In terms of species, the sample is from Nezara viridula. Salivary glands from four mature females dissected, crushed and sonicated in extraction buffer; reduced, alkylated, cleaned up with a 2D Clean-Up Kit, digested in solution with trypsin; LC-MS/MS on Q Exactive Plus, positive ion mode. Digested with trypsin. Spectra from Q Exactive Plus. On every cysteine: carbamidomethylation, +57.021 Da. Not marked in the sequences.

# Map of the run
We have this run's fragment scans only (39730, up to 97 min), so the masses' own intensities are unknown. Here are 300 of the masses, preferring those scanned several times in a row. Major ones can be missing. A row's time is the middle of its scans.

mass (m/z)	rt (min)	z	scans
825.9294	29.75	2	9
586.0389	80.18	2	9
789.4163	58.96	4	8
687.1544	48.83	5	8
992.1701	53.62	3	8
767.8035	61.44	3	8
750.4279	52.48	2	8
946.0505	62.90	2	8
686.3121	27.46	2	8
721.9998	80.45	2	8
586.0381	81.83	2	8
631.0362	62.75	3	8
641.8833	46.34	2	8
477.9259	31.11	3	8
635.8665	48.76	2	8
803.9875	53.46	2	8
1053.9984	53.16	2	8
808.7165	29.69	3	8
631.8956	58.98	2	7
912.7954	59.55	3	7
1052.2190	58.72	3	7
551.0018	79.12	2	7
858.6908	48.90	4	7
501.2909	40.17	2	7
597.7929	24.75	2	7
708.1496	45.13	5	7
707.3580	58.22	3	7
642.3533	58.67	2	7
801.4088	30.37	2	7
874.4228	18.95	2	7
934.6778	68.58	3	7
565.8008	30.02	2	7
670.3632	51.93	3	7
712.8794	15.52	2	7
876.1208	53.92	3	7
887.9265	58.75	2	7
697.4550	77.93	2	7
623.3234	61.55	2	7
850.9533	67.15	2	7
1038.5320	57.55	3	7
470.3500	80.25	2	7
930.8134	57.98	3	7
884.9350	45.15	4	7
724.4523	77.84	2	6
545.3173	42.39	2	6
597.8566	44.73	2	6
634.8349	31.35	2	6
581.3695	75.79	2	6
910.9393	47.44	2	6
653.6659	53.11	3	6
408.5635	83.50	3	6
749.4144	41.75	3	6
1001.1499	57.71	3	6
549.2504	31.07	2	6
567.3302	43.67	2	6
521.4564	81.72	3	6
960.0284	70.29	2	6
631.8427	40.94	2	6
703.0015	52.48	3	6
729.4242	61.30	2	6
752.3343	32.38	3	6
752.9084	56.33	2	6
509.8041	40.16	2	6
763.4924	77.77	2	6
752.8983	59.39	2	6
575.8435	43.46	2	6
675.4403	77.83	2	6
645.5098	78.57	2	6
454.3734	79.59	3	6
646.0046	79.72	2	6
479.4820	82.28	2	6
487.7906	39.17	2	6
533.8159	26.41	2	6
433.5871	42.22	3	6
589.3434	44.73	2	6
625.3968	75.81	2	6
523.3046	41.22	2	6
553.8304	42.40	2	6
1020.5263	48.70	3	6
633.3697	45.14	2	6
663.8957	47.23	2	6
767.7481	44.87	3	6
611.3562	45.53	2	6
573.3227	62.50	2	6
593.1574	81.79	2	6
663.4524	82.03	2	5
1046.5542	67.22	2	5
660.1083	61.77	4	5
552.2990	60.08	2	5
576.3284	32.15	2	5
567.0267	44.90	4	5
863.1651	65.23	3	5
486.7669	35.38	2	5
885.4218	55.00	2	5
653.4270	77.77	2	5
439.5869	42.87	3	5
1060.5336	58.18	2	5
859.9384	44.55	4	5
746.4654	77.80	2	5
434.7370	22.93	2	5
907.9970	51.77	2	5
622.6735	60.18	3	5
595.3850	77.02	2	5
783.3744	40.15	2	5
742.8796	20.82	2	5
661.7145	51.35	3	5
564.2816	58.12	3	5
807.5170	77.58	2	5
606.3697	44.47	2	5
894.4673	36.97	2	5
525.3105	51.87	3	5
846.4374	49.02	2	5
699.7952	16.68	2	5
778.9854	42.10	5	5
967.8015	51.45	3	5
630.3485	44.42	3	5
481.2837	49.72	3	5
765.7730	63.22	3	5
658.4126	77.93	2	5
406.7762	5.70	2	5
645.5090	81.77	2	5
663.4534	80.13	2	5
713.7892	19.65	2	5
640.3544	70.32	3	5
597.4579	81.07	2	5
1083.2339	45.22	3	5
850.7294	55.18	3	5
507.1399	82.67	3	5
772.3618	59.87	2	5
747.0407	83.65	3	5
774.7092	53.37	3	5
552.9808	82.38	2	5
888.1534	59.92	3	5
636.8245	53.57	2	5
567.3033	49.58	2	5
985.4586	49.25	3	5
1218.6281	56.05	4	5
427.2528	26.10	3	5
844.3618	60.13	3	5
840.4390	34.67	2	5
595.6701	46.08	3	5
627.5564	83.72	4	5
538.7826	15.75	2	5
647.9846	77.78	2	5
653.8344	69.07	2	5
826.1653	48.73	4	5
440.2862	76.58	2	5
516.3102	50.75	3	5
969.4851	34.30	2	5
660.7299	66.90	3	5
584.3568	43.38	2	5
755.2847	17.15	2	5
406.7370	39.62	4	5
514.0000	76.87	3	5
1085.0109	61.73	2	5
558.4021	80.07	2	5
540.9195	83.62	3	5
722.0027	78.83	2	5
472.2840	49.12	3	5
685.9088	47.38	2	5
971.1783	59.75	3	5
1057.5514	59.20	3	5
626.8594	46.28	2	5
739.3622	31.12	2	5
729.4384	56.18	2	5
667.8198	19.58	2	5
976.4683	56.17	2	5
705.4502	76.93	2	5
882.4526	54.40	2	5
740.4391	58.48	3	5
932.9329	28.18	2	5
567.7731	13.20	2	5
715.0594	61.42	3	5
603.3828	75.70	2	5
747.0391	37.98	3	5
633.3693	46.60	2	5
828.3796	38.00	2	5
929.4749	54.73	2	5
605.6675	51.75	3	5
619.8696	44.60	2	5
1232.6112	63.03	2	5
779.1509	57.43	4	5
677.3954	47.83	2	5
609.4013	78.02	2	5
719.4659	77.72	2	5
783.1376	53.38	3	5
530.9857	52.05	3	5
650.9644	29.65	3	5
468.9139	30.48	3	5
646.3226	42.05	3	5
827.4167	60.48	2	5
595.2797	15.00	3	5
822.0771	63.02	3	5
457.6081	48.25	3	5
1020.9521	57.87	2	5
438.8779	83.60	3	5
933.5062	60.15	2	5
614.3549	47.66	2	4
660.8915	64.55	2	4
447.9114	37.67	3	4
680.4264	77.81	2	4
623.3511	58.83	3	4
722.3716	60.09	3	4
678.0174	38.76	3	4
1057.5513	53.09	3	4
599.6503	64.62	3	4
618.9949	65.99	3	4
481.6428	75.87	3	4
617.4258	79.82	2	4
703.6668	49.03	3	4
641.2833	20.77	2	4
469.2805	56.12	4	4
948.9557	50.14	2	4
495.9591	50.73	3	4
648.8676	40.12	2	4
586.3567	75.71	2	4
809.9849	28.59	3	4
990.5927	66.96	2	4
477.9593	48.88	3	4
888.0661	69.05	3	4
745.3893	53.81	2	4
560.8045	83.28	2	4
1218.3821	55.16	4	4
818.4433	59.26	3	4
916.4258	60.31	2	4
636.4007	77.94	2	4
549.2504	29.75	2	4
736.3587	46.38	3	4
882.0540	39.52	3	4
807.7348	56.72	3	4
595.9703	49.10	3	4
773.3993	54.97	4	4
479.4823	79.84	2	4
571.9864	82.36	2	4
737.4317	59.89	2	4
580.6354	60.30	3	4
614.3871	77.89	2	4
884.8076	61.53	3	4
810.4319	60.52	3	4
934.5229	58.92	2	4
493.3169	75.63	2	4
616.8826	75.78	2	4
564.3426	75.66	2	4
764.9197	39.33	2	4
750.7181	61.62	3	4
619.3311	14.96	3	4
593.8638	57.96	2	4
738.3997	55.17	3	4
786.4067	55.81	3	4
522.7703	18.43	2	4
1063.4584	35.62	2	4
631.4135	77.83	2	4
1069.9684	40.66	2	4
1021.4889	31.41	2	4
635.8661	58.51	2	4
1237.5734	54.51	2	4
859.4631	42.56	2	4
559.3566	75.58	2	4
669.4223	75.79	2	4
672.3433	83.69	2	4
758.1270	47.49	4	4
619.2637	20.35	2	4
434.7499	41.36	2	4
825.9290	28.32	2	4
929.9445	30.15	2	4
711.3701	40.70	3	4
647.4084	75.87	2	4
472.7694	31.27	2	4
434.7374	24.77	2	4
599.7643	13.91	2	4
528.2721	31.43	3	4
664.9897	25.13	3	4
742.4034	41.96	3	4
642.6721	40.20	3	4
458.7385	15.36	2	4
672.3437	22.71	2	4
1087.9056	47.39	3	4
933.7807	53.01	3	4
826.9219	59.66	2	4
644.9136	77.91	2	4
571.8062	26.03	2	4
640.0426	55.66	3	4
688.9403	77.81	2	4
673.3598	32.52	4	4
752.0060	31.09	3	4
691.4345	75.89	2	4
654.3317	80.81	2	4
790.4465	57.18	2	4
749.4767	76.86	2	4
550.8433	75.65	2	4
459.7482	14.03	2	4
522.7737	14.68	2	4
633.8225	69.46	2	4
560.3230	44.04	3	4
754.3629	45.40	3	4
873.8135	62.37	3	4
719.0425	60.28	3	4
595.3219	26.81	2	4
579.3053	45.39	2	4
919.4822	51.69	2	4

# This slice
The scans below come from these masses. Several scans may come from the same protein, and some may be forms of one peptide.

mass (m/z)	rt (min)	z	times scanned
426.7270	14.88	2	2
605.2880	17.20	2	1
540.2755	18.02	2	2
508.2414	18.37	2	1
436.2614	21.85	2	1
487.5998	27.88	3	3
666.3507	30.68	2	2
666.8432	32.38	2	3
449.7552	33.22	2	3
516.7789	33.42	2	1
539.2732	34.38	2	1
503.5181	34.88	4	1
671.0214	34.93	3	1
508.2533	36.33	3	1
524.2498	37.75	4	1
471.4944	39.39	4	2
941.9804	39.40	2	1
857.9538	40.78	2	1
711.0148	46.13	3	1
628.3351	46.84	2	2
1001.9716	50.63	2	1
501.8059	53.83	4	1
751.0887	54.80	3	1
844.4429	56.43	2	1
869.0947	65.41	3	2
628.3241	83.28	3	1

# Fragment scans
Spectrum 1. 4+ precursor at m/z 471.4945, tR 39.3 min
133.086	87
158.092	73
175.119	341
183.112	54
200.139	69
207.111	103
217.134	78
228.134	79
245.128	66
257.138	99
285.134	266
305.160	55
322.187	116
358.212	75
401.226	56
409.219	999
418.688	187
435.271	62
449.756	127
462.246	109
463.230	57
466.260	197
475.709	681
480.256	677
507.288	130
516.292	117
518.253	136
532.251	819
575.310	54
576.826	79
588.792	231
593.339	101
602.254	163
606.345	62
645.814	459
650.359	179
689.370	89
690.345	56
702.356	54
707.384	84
Interpretation: HFSTEPHNLLNLASFR [high, 99%]
From: Large ribosomal subunit protein eL28 (NEZAVI_LOCUS1391, A0A9P0EA53)
Peak annotations: 409.219 y3, 532.251 b9^2+, 475.709 b8^2+, 480.256 y4, 645.814 b11^2+, 175.119 y1, 285.134 b2, 588.792 b10^2+, 418.688 b7^2+, 602.254 b5, 322.187 y2, 462.246 y4-H2O, 593.339 y5, 257.138 a2, 689.370 y6-H2O, 707.384 y6, 228.134 int(NL), 158.092 y1-NH3, 200.139 int(NL-CO), 463.230 y4-NH3, 305.160 y2-NH3, 702.356 b12^2+

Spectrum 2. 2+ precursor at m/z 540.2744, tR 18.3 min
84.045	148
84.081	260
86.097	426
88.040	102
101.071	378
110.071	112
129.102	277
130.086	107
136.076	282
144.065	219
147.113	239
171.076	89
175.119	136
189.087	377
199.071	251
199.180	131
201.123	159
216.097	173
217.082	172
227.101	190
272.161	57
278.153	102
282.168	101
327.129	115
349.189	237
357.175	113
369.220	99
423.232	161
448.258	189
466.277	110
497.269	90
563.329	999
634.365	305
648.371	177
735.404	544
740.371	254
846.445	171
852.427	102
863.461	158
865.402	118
Interpretation: DTQSTVVAMK [high, 99%]
From: Charged multivesicular body protein 5 (NEZAVI_LOCUS11866, A0A9P0MSD1)
Peak annotations: 735.404 y7, 101.071 imm Q, 189.087 a2, 129.102 y1-H2O, 84.081 imm K-NH3, 199.071 b2-H2O, 147.113 y1, 349.189 y3, 448.258 y4, 648.371 y6, 217.082 b2, 846.445 y8-NH3, 423.232 y8-H2O^2+, 863.461 y8, 84.045 imm Q-NH3, 327.129 b3-H2O, 130.086 y1-NH3, 88.040 a1, 278.153 y2

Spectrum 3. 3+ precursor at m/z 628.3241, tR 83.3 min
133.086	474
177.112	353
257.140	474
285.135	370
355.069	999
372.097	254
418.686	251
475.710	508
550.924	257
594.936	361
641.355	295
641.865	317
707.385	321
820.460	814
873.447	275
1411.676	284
Same neutral mass as scan 1, at another charge, but 44 min later. The peaks in common include that scan's b2, b7^2+, b8^2+ and y6.
Interpretation: HFSTEPHNLLNLASFR [fairly high, 90%]
From: Large ribosomal subunit protein eL28 (NEZAVI_LOCUS1391, A0A9P0EA53)
Peak annotations: 820.460 y7, 475.710 b8^2+, 257.140 a2, 285.135 b2, 707.385 y6, 641.355 y11^2+, 873.447 y15^2+, 418.686 b7^2+

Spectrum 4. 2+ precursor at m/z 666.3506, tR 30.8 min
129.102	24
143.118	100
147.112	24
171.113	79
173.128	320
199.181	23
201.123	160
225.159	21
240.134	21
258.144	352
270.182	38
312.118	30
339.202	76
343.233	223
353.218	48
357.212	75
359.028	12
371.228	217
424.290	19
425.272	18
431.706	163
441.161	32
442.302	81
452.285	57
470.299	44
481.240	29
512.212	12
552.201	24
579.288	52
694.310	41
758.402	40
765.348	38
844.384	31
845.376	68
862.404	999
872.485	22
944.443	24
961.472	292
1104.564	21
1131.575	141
Interpretation: SIGIVPADNNGFK [high, 99%]
From: Large ribosomal subunit protein eL28 (NEZAVI_LOCUS1391, A0A9P0EA53)
Peak annotations: 862.404 y8, 258.144 b3, 173.128 a2, 961.472 y9, 343.233 a4, 371.228 b4, 431.706 y8^2+, 201.123 b2, 1131.575 y11, 143.118 int(IG-CO), 442.302 a5, 171.113 int(IG), 845.376 y8-NH3, 452.285 b5-H2O, 579.288 y5, 353.218 b4-H2O, 470.299 b5, 694.310 y6, 765.348 y7, 270.182 int(GIV), 844.384 y8-H2O, 481.240 y9^2+, 129.102 y1-H2O, 944.443 y9-NH3, 147.112 y1, 240.134 b3-H2O, 512.212 int(PADNN)

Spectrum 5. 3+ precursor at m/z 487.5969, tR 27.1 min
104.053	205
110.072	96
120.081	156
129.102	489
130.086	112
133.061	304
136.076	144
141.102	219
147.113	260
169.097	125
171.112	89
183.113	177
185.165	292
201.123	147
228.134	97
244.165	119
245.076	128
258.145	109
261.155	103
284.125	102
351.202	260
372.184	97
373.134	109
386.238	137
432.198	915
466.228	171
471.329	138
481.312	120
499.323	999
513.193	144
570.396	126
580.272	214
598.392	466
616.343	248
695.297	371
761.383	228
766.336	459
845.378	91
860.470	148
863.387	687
Interpretation: KSIGIVPADNN(deam)GFK [high, 98%]
From: Large ribosomal subunit protein eL28 (NEZAVI_LOCUS1391, A0A9P0EA53)
Peak annotations: 499.323 b5, 432.198 y8^2+, 863.387 y8, 129.102 y1-H2O, 598.392 b6, 766.336 y7, 695.297 y6, 147.113 y1, 351.202 y3, 141.102 int(PA-CO), 580.272 y5, 183.113 int(SI-H2O), 466.228 y4, 120.081 imm F, 201.123 int(SI), 513.193 int(PADNN(deam)), 471.329 a5, 386.238 b4, 570.396 a6, 169.097 int(PA), 481.312 b5-H2O, 130.086 y1-NH3, 258.145 int(SIG), 284.125 int(PAD), 845.378 y8-H2O, 171.112 int(IG)

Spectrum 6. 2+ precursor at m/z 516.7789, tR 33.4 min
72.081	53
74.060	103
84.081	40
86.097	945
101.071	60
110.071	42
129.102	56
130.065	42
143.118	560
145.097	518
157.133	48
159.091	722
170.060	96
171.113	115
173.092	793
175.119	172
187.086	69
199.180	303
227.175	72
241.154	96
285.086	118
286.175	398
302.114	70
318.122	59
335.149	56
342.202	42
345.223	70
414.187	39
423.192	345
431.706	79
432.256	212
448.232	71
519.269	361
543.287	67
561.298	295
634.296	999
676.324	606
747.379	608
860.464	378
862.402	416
Interpretation: TALIDALCR [high, 99%]
From: Tripeptidyl-peptidase 2 (NEZAVI_LOCUS9684, A0A9P0HEE7)
Peak annotations: 634.296 y5, 86.097 imm L/I, 173.092 b2, 747.379 y6, 145.097 a2, 286.175 b3, 860.464 y7, 519.269 y4, 199.180 int(LI-CO), 175.119 y1, 74.060 a1, 227.175 int(LI), 448.232 y3, 318.122 y2-NH3, 335.149 y2, 342.202 int(LID)

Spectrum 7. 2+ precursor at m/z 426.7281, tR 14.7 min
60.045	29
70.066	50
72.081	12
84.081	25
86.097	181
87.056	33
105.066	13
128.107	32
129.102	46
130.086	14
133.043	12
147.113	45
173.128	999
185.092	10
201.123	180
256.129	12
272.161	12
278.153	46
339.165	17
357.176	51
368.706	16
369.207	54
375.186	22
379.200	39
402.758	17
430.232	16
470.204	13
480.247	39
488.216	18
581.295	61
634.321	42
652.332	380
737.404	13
Interpretation: SIATTTMK [high, 99%]
From: Large ribosomal subunit protein eL28 (NEZAVI_LOCUS1391, A0A9P0EA53)
Peak annotations: 173.128 a2, 652.332 y6, 86.097 imm L/I, 201.123 b2, 581.295 y5, 278.153 y2, 129.102 y1-H2O, 147.113 y1, 634.321 y6-H2O, 379.200 y3, 480.247 y4, 60.045 a1, 84.081 imm K-NH3, 375.186 int(ATTT), 130.086 y1-NH3, 272.161 b3

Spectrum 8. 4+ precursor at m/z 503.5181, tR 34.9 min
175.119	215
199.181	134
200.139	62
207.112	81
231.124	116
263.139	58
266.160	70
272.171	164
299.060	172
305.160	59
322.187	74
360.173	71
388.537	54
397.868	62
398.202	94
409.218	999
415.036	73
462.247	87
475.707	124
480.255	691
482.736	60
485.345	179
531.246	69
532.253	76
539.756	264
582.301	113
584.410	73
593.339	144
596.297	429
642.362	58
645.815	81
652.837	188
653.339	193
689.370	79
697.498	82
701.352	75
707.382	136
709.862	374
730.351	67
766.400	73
Against scan 3, the neutral mass is about 128.09 Da heavier. The peaks in common include that scan's y6. Shifted by that mass, divided by the ion's charge: scan 3's b7^2+ to 482.736 (b8^2+ here), b8^2+ to 539.756 (b9^2+ here).
Interpretation: KHFSTEPHNLLNLASFR [high, 99%]
From: Large ribosomal subunit protein eL28 (NEZAVI_LOCUS1391, A0A9P0EA53)
Peak annotations: 409.218 y3, 480.255 y4, 596.297 b10^2+, 709.862 b12^2+, 539.756 b9^2+, 175.119 y1, 653.339 b11^2+ M+1, 652.837 b11^2+, 593.339 y5, 707.382 y6, 462.247 y4-H2O, 689.370 y6-H2O, 701.352 b12-NH3^2+, 322.187 y2, 766.400 b13^2+, 360.173 b9^3+, 266.160 b2, 531.246 b9-NH3^2+, 730.351 b6, 397.868 b10^3+, 482.736 b8^2+, 305.160 y2-NH3

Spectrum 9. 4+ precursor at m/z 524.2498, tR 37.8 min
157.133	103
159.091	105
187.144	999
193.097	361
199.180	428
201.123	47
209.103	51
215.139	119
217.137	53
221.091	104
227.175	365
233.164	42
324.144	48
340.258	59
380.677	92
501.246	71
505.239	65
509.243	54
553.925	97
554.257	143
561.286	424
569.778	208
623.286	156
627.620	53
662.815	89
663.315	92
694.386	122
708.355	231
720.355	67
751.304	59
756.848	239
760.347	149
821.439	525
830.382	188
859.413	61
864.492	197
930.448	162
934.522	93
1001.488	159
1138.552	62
Interpretation: TIGYFGMWHAAVHNNYGR [high, 99%]
From: Tripeptidyl-peptidase 2 (NEZAVI_LOCUS9684, A0A9P0HEE7)
Peak annotations: 187.144 a2, 193.097 int(GY-CO), 756.848 y13^2+, 569.778 y10^2+, 830.382 y14^2+, 930.448 y8, 1001.488 y9, 623.286 y5, 760.347 y6, 554.257 y14^3+ M+1, 215.139 b2, 159.091 imm W, 221.091 int(GY), 553.925 y14^3+, 663.315 y11^2+ M+1, 380.677 y6^2+, 662.815 y11^2+, 501.246 y9^2+, 1138.552 y10, 859.413 y7, 509.243 y4, 209.103 int(HA), 324.144 int(WH)

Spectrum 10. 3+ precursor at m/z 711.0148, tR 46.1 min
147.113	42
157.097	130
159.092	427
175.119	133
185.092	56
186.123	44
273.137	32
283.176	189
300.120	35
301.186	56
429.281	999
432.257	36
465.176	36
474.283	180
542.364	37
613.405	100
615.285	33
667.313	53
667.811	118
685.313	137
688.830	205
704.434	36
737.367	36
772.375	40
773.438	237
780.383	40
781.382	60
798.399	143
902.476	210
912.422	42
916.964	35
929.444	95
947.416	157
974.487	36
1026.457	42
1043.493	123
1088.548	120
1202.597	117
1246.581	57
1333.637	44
Interpretation: SPDGTLNLMNWECAIPGKK [high, 99%]
From: UBC core domain-containing protein (NEZAVI_LOCUS11061, A0A9P0MRD4)
Peak annotations: 429.281 y4, 159.092 imm W, 773.438 y7, 902.476 y8, 283.176 int(PGK), 798.399 b8, 685.313 b7, 157.097 a2, 1043.493 b10, 1088.548 y9, 1202.597 y10, 613.405 y6, 929.444 b9, 781.382 b8-NH3, 185.092 b2, 667.313 y11^2+, 1333.637 y11, 186.123 int(GK), 1026.457 b10-NH3, 147.113 y1, 912.422 b9-NH3, 772.375 y13-NH3^2+, 780.383 b8-H2O, 542.364 y5, 300.120 b3

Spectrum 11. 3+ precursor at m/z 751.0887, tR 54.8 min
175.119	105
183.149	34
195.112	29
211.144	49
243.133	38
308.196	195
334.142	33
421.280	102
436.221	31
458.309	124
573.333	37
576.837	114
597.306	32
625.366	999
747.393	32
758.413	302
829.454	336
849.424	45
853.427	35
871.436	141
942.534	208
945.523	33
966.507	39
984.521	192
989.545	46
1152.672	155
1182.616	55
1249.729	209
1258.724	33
Interpretation: MTTVQQLSIPPLLAGQDALVR [fairly high, 90%]
From: ATP-dependent RNA helicase (NEZAVI_LOCUS11572, A0A9P0MTK3)
Peak annotations: 625.366 y12^2+, 829.454 y8, 758.413 y7, 1249.729 y12, 942.534 y9, 308.196 int(IPP), 984.521 b9-H2O, 1152.672 y11, 871.436 b8-H2O, 458.309 y4, 576.837 y11^2+, 175.119 y1, 421.280 int(IPPL), 211.144 int(IP), 573.333 y5, 183.149 int(IP-CO), 334.142 b3, 195.112 int(PP)

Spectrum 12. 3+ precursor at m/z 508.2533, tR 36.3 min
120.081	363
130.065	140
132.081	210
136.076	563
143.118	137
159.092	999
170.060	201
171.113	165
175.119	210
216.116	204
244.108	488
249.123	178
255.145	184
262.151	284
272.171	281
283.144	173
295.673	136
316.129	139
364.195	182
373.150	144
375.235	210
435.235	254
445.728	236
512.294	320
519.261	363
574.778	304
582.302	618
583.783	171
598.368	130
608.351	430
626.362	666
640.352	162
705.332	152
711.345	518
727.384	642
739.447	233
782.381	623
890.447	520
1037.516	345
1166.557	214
Interpretation: LGWEFYSQHISR [high, 99%]
From: Tripeptidyl-peptidase 2 (NEZAVI_LOCUS9684, A0A9P0HEE7)
Peak annotations: 159.092 imm W, 727.384 y6, 136.076 imm Y, 890.447 y7, 244.108 int(GW), 519.261 y8^2+, 120.081 imm F, 1037.516 y8, 512.294 y4, 574.778 y9-H2O^2+, 262.151 y2, 445.728 y7^2+, 1166.557 y9, 375.235 y3, 175.119 y1, 364.195 y6^2+, 583.783 y9^2+, 171.113 b2, 640.352 y5, 705.332 y11^2+, 373.150 int(GWE), 316.129 int(WE), 143.118 a2

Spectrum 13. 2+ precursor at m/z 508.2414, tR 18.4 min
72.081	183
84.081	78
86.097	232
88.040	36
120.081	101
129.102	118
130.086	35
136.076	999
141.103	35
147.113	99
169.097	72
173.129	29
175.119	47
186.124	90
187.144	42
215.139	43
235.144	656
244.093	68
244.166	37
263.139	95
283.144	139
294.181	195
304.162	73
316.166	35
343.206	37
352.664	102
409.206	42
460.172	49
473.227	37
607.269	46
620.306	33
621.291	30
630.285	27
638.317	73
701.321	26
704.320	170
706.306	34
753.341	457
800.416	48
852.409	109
Interpretation: YVDQTDFK [high, 99%]
From: Tripeptidyl-peptidase 2 (NEZAVI_LOCUS9684, A0A9P0HEE7)
Peak annotations: 136.076 imm Y, 235.144 a2, 753.341 y6, 294.181 y2, 72.081 imm V, 129.102 y1-H2O, 852.409 y7, 120.081 imm F, 147.113 y1, 263.139 b2, 84.081 imm K-NH3, 638.317 y5, 244.093 int(DQ), 607.269 b5, 409.206 y3, 88.040 imm D, 130.086 y1-NH3, 620.306 y5-H2O, 621.291 y5-NH3

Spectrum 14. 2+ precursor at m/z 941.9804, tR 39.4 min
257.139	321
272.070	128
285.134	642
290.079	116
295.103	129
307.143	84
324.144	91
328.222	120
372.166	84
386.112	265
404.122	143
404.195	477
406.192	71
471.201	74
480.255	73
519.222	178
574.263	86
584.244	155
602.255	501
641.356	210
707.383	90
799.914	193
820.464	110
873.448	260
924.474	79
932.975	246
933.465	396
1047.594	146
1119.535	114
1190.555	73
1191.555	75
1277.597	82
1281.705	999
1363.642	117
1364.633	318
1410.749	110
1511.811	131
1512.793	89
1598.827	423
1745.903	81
Same neutral mass as scan 1, at another charge and at about the same time. Recurring here: that scan's b2, b5, y4 and y6.
Interpretation: HFSTEPHNLLNLASFR [high, 99%]
From: Large ribosomal subunit protein eL28 (NEZAVI_LOCUS1391, A0A9P0EA53)
Peak annotations: 1281.705 y11, 285.134 b2, 602.255 b5, 1598.827 y14, 933.465 parent-NH3^2+, 257.139 a2, 873.448 y15^2+, 932.975 parent-H2O^2+, 641.356 y11^2+, 799.914 y14^2+, 584.244 b5-H2O, 1047.594 y9, 1410.749 y12, 820.464 y7, 707.383 y6, 574.263 a5, 372.166 b3, 1745.903 y15, 480.255 y4

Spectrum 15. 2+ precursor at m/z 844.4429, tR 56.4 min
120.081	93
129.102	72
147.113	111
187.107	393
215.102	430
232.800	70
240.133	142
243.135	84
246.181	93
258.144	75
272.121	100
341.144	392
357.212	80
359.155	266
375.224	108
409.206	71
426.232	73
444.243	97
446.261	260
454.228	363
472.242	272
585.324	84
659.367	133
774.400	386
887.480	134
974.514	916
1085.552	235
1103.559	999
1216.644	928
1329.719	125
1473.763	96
Interpretation: DVGSLLESLDNVAEVK [high, 99%]
From: ATP-dependent RNA helicase (NEZAVI_LOCUS11572, A0A9P0MTK3)
Peak annotations: 1103.559 y10, 1216.644 y11, 974.514 y9, 215.102 b2, 187.107 a2, 341.144 b4-H2O, 774.400 y7, 454.228 b5-H2O, 472.242 b5, 359.155 b4, 446.261 y4, 1085.552 y10-H2O, 240.133 int(GSL-H2O), 887.480 y8, 659.367 y6, 1329.719 y12, 147.113 y1, 375.224 y3, 272.121 b3, 444.243 y8^2+, 1473.763 y14, 246.181 y2, 243.135 int(LE), 585.324 b6, 357.212 y3-H2O, 258.144 int(GSL), 129.102 y1-H2O

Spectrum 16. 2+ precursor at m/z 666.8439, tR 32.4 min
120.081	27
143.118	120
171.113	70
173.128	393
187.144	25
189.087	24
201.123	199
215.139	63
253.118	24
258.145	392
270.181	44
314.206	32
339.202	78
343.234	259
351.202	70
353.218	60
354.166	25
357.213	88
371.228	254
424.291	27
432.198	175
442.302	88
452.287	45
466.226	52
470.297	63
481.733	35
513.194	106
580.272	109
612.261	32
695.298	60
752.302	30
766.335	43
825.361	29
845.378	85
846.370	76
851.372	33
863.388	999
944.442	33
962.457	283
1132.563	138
Compared with scan 4, the neutral mass is about 0.99 Da heavier. Shared peaks include that scan's b2, b3, b4 and b5. Moved by the same mass, divided by the ion's charge: that scan's y5 to 580.272, y6 to 695.298, y7 to 766.335, y8 to 863.388, y8^2+ to 432.198.
Interpretation: SIGIVPADNN(deam)GFK [high, 98%]
From: Large ribosomal subunit protein eL28 (NEZAVI_LOCUS1391, A0A9P0EA53)
Peak annotations: 863.388 y8, 173.128 a2, 258.145 b3, 962.457 y9, 343.234 a4, 371.228 b4, 201.123 b2, 432.198 y8^2+, 1132.563 y11, 143.118 int(IG-CO), 580.272 y5, 513.194 int(PADNN(deam)), 442.302 a5, 845.378 y8-H2O, 846.370 y8-NH3, 351.202 y3, 171.113 int(IG), 470.297 b5, 353.218 b4-H2O, 695.298 y6, 466.226 y4, 452.287 b5-H2O, 270.181 int(GIV), 766.335 y7, 481.733 y9^2+, 944.442 y9-H2O, 120.081 imm F

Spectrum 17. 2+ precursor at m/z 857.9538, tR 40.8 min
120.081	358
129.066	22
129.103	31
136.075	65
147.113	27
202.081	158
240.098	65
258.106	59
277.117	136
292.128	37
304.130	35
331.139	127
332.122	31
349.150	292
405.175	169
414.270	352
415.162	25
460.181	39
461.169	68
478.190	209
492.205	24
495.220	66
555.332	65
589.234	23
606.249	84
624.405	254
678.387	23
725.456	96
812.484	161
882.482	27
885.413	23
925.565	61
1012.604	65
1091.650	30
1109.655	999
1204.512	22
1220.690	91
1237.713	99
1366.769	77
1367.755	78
Interpretation: NSFEQPSLSTPLPGLK [high, 99%]
From: Mitochondrial-processing peptidase subunit alpha (NEZAVI_LOCUS3262, A0A9P0ECJ3)
Peak annotations: 1109.655 y11, 120.081 imm F, 414.270 y4, 349.150 b3, 624.405 y6, 478.190 b4, 405.175 int(FEQ), 812.484 y8, 202.081 b2, 277.117 int(FE), 331.139 b3-H2O, 1237.713 y12, 725.456 y7, 1220.690 y12-NH3, 606.249 b5, 1366.769 y13, 461.169 b4-NH3, 240.098 int(EQ-H2O), 1012.604 y10, 555.332 y11^2+, 925.565 y9, 258.106 int(EQ), 460.181 b4-H2O, 129.103 y1-H2O, 332.122 b3-NH3, 1091.650 y11-H2O, 147.113 y1, 492.205 int(SFEQ), 885.413 b8-H2O

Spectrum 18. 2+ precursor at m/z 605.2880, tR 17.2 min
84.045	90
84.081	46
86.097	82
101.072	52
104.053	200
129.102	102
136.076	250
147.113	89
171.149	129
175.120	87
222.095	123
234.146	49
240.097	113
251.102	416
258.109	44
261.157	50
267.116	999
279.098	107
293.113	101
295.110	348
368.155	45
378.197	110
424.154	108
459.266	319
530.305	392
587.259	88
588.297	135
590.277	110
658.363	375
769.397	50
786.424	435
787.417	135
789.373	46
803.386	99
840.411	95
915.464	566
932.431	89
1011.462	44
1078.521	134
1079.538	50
Interpretation: MYEQQAGNLR [high, 99%]
From: Charged multivesicular body protein 5 (NEZAVI_LOCUS11866, A0A9P0MSD1)
Peak annotations: 267.116 a2, 915.464 y8, 786.424 y7, 530.305 y5, 658.363 y6, 295.110 b2, 459.266 y4, 136.076 imm Y, 104.053 imm M, 1078.521 y9, 240.097 int(EQ-H2O), 424.154 b3, 293.113 int(YE), 84.045 imm E-H2O, 175.120 y1, 86.097 imm L/I, 101.072 imm Q, 769.397 y7-NH3, 258.109 int(EQ)

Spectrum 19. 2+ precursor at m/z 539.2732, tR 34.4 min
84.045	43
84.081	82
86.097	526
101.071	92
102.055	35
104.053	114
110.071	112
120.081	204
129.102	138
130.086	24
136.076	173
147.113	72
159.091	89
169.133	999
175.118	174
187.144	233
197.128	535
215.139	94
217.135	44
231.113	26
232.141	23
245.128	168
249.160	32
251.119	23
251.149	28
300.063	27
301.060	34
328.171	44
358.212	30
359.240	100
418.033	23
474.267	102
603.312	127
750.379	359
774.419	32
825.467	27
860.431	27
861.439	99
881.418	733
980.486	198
Interpretation: PVMFEDIAR [high, 99%]
From: Mitochondrial-processing peptidase subunit alpha (NEZAVI_LOCUS3262, A0A9P0ECJ3)
Peak annotations: 169.133 a2, 881.418 y7, 197.128 b2, 86.097 imm L/I, 750.379 y6, 120.081 imm F, 980.486 y8, 175.118 y1, 603.312 y5, 104.053 imm M, 474.267 y4, 359.240 y3, 328.171 b3, 84.045 imm E-H2O, 102.055 imm E

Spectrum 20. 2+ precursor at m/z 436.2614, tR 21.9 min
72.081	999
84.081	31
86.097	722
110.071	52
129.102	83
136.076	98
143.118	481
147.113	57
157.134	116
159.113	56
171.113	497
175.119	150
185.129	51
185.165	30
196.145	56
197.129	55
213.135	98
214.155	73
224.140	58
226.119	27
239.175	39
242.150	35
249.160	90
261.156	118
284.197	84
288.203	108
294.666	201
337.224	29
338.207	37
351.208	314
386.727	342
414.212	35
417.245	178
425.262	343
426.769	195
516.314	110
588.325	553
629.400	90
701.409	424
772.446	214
Interpretation: VALYHLR [high, 99%]
From: Large ribosomal subunit protein eL28 (NEZAVI_LOCUS1391, A0A9P0EA53)
Peak annotations: 72.081 imm V, 86.097 imm L/I, 588.325 y4, 171.113 b2, 143.118 a2, 701.409 y5, 425.262 y3, 386.727 y6^2+, 351.208 y5^2+, 772.446 y6, 294.666 y4^2+, 175.119 y1, 157.134 int(AL-CO), 288.203 y2, 136.076 imm Y, 284.197 b3, 110.071 imm H, 185.129 int(AL), 414.212 int(LYH)

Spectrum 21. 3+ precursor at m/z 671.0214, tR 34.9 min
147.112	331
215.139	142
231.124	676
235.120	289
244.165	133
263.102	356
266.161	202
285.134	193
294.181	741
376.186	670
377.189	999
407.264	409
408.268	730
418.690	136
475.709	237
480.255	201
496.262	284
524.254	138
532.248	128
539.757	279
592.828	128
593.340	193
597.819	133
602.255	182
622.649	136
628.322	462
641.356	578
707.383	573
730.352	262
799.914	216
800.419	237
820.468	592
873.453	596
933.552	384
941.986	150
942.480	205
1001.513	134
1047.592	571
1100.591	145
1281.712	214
Same neutral mass as scan 8, in a different charge state and at about the same time. The peaks in common include scan 8's b2, b6, b9^2+, y4, y5 and y6.
Interpretation: KHFSTEPHNLLNLASFR [high, 99%]
From: Large ribosomal subunit protein eL28 (NEZAVI_LOCUS1391, A0A9P0EA53)
Peak annotations: 873.453 y15^2+, 820.468 y7, 641.356 y11^2+, 707.383 y6, 1047.592 y9, 628.322 y16^3+, 933.552 y8, 539.757 b9^2+, 730.352 b6, 800.419 y14^2+ M+1, 799.914 y14^2+, 1281.712 y11, 942.480 y16^2+ M+1, 266.161 b2, 480.255 y4, 593.340 y5, 941.986 y16^2+, 592.828 y10^2+

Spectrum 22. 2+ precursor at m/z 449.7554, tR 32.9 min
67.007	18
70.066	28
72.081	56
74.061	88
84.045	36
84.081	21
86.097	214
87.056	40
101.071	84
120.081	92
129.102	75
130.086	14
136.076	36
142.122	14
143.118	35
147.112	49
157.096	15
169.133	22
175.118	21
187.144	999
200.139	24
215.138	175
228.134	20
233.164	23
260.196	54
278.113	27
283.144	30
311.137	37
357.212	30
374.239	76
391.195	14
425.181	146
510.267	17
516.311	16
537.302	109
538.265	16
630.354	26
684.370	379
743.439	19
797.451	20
Interpretation: TLFYNLK [high, 99%]
From: Tripeptidyl-peptidase 2 (NEZAVI_LOCUS9684, A0A9P0HEE7)
Peak annotations: 187.144 a2, 684.370 y5, 86.097 imm L/I, 215.138 b2, 425.181 int(FYN), 537.302 y4, 120.081 imm F, 74.061 a1, 374.239 y3, 129.102 y1-H2O, 260.196 y2, 147.112 y1, 87.056 imm N, 311.137 int(FY), 136.076 imm Y, 283.144 int(FY-CO), 357.212 y3-NH3, 278.113 int(YN), 200.139 int(NL-CO), 84.081 imm K-NH3, 797.451 y6, 228.134 int(NL), 538.265 int(LFYN), 130.086 y1-NH3, 391.195 int(YNL)

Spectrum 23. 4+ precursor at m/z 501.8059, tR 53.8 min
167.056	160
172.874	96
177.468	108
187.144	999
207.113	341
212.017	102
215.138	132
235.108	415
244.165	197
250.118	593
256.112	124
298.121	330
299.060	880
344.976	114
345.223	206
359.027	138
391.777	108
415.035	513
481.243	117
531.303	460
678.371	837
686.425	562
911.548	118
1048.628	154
Interpretation: TLAYAIPILHALQNIKPK [low, 60%]; alternatively none of these [low, 40%]
From: ATP-dependent RNA helicase (NEZAVI_LOCUS11572, A0A9P0MTK3), if the peptide is right
Peak annotations: 187.144 a2, 686.425 y12^2+, 244.165 y2, 1048.628 y9, 215.138 b2

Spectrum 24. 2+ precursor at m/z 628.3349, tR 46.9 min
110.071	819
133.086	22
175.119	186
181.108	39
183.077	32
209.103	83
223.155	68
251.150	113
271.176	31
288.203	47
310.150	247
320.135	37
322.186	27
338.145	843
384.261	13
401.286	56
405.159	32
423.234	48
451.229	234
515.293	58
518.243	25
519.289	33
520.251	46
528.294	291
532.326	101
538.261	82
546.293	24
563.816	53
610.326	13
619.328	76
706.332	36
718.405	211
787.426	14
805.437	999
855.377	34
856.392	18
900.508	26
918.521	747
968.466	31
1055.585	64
Interpretation: (ac)-SAHLSWMIIR [high, 99%]
From: Large ribosomal subunit protein eL28 (NEZAVI_LOCUS1391, A0A9P0EA53)
Peak annotations: 805.437 y6, 338.145 b3, 110.071 imm H, 918.521 y7, 528.294 y8^2+, 310.150 a3, 451.229 b4, 718.405 y5, 175.119 y1, 251.150 int(HL), 532.326 y4, 209.103 int(AH), 538.261 b5, 619.328 parent-H2O^2+, 223.155 int(HL-CO), 1055.585 y8, 401.286 y3, 563.816 y9^2+, 423.234 a4, 288.203 y2, 520.251 b5-H2O, 181.108 int(AH-CO), 320.135 b3-H2O, 706.332 b6-H2O, 855.377 b7, 519.289 y8-H2O^2+, 405.159 int(SWM), 183.077 b2-H2O, 968.466 b8, 271.176 y2-NH3, 322.186 int(AHL), 900.508 y7-H2O, 518.243 int(LSWM), 787.426 y6-H2O, 384.261 y3-NH3

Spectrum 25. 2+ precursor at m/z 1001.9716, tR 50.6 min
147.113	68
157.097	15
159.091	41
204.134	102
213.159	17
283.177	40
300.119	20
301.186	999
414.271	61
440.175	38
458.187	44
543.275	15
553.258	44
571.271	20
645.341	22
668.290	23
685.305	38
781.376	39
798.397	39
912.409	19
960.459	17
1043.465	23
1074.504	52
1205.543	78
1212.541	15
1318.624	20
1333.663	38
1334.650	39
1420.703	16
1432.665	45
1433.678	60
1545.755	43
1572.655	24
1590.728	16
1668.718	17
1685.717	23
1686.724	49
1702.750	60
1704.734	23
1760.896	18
Compared with scan 10, the neutral mass is about 128.09 Da lighter. Shared peaks include scan 10's b3, b8 and y1. Moved by the same mass: that scan's y4 to 301.186 (y3 here), y5 to 414.271 (y4 here), y7 to 645.341 (y6 here), y9 to 960.459 (y8 here), y10 to 1074.504 (y9 here).
Interpretation: SPDGTLNLMNWECAIPGK [high, 99%]
From: UBC core domain-containing protein (NEZAVI_LOCUS11061, A0A9P0MRD4)
Peak annotations: 301.186 y3, 204.134 y2, 1205.543 y10, 147.113 y1, 414.271 y4, 1702.750 b15, 1433.678 y12 M+1, 1074.504 y9, 1432.665 y12, 553.258 b6-H2O, 458.187 b5, 1545.755 y13, 159.091 imm W, 283.177 y3-H2O, 781.376 b8-NH3, 798.397 b8, 440.175 b5-H2O, 1572.655 b14-NH3, 668.290 b7-NH3, 1685.717 b15-NH3, 645.341 y6, 1318.624 y11, 300.119 b3, 571.271 b6, 912.409 b9-NH3, 960.459 y8, 543.275 a6, 1212.541 b11-NH3, 157.097 a2

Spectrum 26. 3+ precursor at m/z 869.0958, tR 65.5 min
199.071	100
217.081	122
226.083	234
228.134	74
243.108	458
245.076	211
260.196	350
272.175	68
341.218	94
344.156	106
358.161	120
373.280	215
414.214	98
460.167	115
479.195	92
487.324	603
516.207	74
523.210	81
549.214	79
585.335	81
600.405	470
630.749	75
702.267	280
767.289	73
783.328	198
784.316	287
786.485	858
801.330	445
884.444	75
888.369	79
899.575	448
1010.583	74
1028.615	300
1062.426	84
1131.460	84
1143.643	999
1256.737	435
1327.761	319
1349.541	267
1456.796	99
Interpretation: NQTGDADVSSSSEAIDELWLNLLK [high, 99%]
From: Tripeptidyl-peptidase 2 (NEZAVI_LOCUS9684, A0A9P0HEE7)
Peak annotations: 1143.643 y9, 786.485 y6, 487.324 y4, 600.405 y5, 243.108 b2, 899.575 y7, 801.330 b8, 1256.737 y10, 260.196 y2, 1327.761 y11, 1028.615 y8, 784.316 b8-NH3, 702.267 b7, 1349.541 b14, 226.083 b2-NH3, 373.280 y3, 245.076 int(DE), 783.328 b8-H2O, 217.081 int(SE), 358.161 int(IDE), 344.156 b3, 199.071 int(SE-H2O), 1456.796 y12, 414.214 int(WLN), 341.218 int(LNL), 1131.460 b12-H2O, 1062.426 b11, 888.369 b9, 516.207 b5, 228.134 int(LN)

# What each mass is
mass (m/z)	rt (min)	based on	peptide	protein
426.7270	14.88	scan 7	SIATTTMK	Large ribosomal subunit protein eL28 (A0A9P0EA53)
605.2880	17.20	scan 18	MYEQQAGNLR	Charged multivesicular body protein 5 (A0A9P0MSD1)
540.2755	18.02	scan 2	DTQSTVVAMK	Charged multivesicular body protein 5 (A0A9P0MSD1)
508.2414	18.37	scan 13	YVDQTDFK	Tripeptidyl-peptidase 2 (A0A9P0HEE7)
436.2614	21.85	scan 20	VALYHLR	Large ribosomal subunit protein eL28 (A0A9P0EA53)
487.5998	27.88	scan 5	KSIGIVPADNN(deam)GFK	Large ribosomal subunit protein eL28 (A0A9P0EA53)
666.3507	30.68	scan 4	SIGIVPADNNGFK	Large ribosomal subunit protein eL28 (A0A9P0EA53)
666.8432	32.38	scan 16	SIGIVPADNN(deam)GFK	Large ribosomal subunit protein eL28 (A0A9P0EA53)
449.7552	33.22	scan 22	TLFYNLK	Tripeptidyl-peptidase 2 (A0A9P0HEE7)
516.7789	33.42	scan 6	TALIDALCR	Tripeptidyl-peptidase 2 (A0A9P0HEE7)
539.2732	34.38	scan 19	PVMFEDIAR	Mitochondrial-processing peptidase subunit alpha (A0A9P0ECJ3)
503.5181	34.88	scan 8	KHFSTEPHNLLNLASFR	Large ribosomal subunit protein eL28 (A0A9P0EA53)
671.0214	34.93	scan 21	KHFSTEPHNLLNLASFR	Large ribosomal subunit protein eL28 (A0A9P0EA53)
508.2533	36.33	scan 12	LGWEFYSQHISR	Tripeptidyl-peptidase 2 (A0A9P0HEE7)
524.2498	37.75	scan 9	TIGYFGMWHAAVHNNYGR	Tripeptidyl-peptidase 2 (A0A9P0HEE7)
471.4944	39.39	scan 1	HFSTEPHNLLNLASFR	Large ribosomal subunit protein eL28 (A0A9P0EA53)
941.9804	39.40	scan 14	HFSTEPHNLLNLASFR	Large ribosomal subunit protein eL28 (A0A9P0EA53)
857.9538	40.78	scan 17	NSFEQPSLSTPLPGLK	Mitochondrial-processing peptidase subunit alpha (A0A9P0ECJ3)
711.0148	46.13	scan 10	SPDGTLNLMNWECAIPGKK	UBC core domain-containing protein (A0A9P0MRD4)
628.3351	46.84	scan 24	(ac)-SAHLSWMIIR	Large ribosomal subunit protein eL28 (A0A9P0EA53)
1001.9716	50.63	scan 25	SPDGTLNLMNWECAIPGK	UBC core domain-containing protein (A0A9P0MRD4)
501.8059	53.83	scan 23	TLAYAIPILHALQNIKPK (uncertain)	ATP-dependent RNA helicase (A0A9P0MTK3), if the peptide is right
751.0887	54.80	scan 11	MTTVQQLSIPPLLAGQDALVR	ATP-dependent RNA helicase (A0A9P0MTK3)
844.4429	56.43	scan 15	DVGSLLESLDNVAEVK	ATP-dependent RNA helicase (A0A9P0MTK3)
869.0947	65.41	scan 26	NQTGDADVSSSSEAIDELWLNLLK	Tripeptidyl-peptidase 2 (A0A9P0HEE7)
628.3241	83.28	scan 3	HFSTEPHNLLNLASFR	Large ribosomal subunit protein eL28 (A0A9P0EA53)

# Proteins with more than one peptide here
- Scans 1, 3, 4, 5, 7, 8, 14, 16, 20, 21 and 24: 7 peptides of Large ribosomal subunit protein eL28 (NEZAVI_LOCUS1391, A0A9P0EA53). These scans cover residues 2-11, 25-41, 49-62, 77-84 and 89-95 of its 137 residues.
- Scans 2 and 18: 2 peptides of Charged multivesicular body protein 5 (NEZAVI_LOCUS11866, A0A9P0MSD1). These scans cover residues 74-83 and 101-110 of its 220 residues.
- Scans 6, 9, 12, 13, 22 and 26: 6 peptides of Tripeptidyl-peptidase 2 (NEZAVI_LOCUS9684, A0A9P0HEE7). These scans cover residues 1212-1220, 1228-1284 and 1312-1323 of its 1336 residues.
- Scans 10 and 25: 2 peptides of UBC core domain-containing protein (NEZAVI_LOCUS11061, A0A9P0MRD4). These scans cover residues 31-49 of its 159 residues.
- Scans 11 and 15: 2 peptides of ATP-dependent RNA helicase (NEZAVI_LOCUS11572, A0A9P0MTK3). These scans cover residues 109-129 and 256-271 of its 627 residues. Scan 23 may belong here too.
- Scans 17 and 19: 2 peptides of Mitochondrial-processing peptidase subunit alpha (NEZAVI_LOCUS3262, A0A9P0ECJ3). These scans cover residues 40-55 and 444-452 of its 528 residues.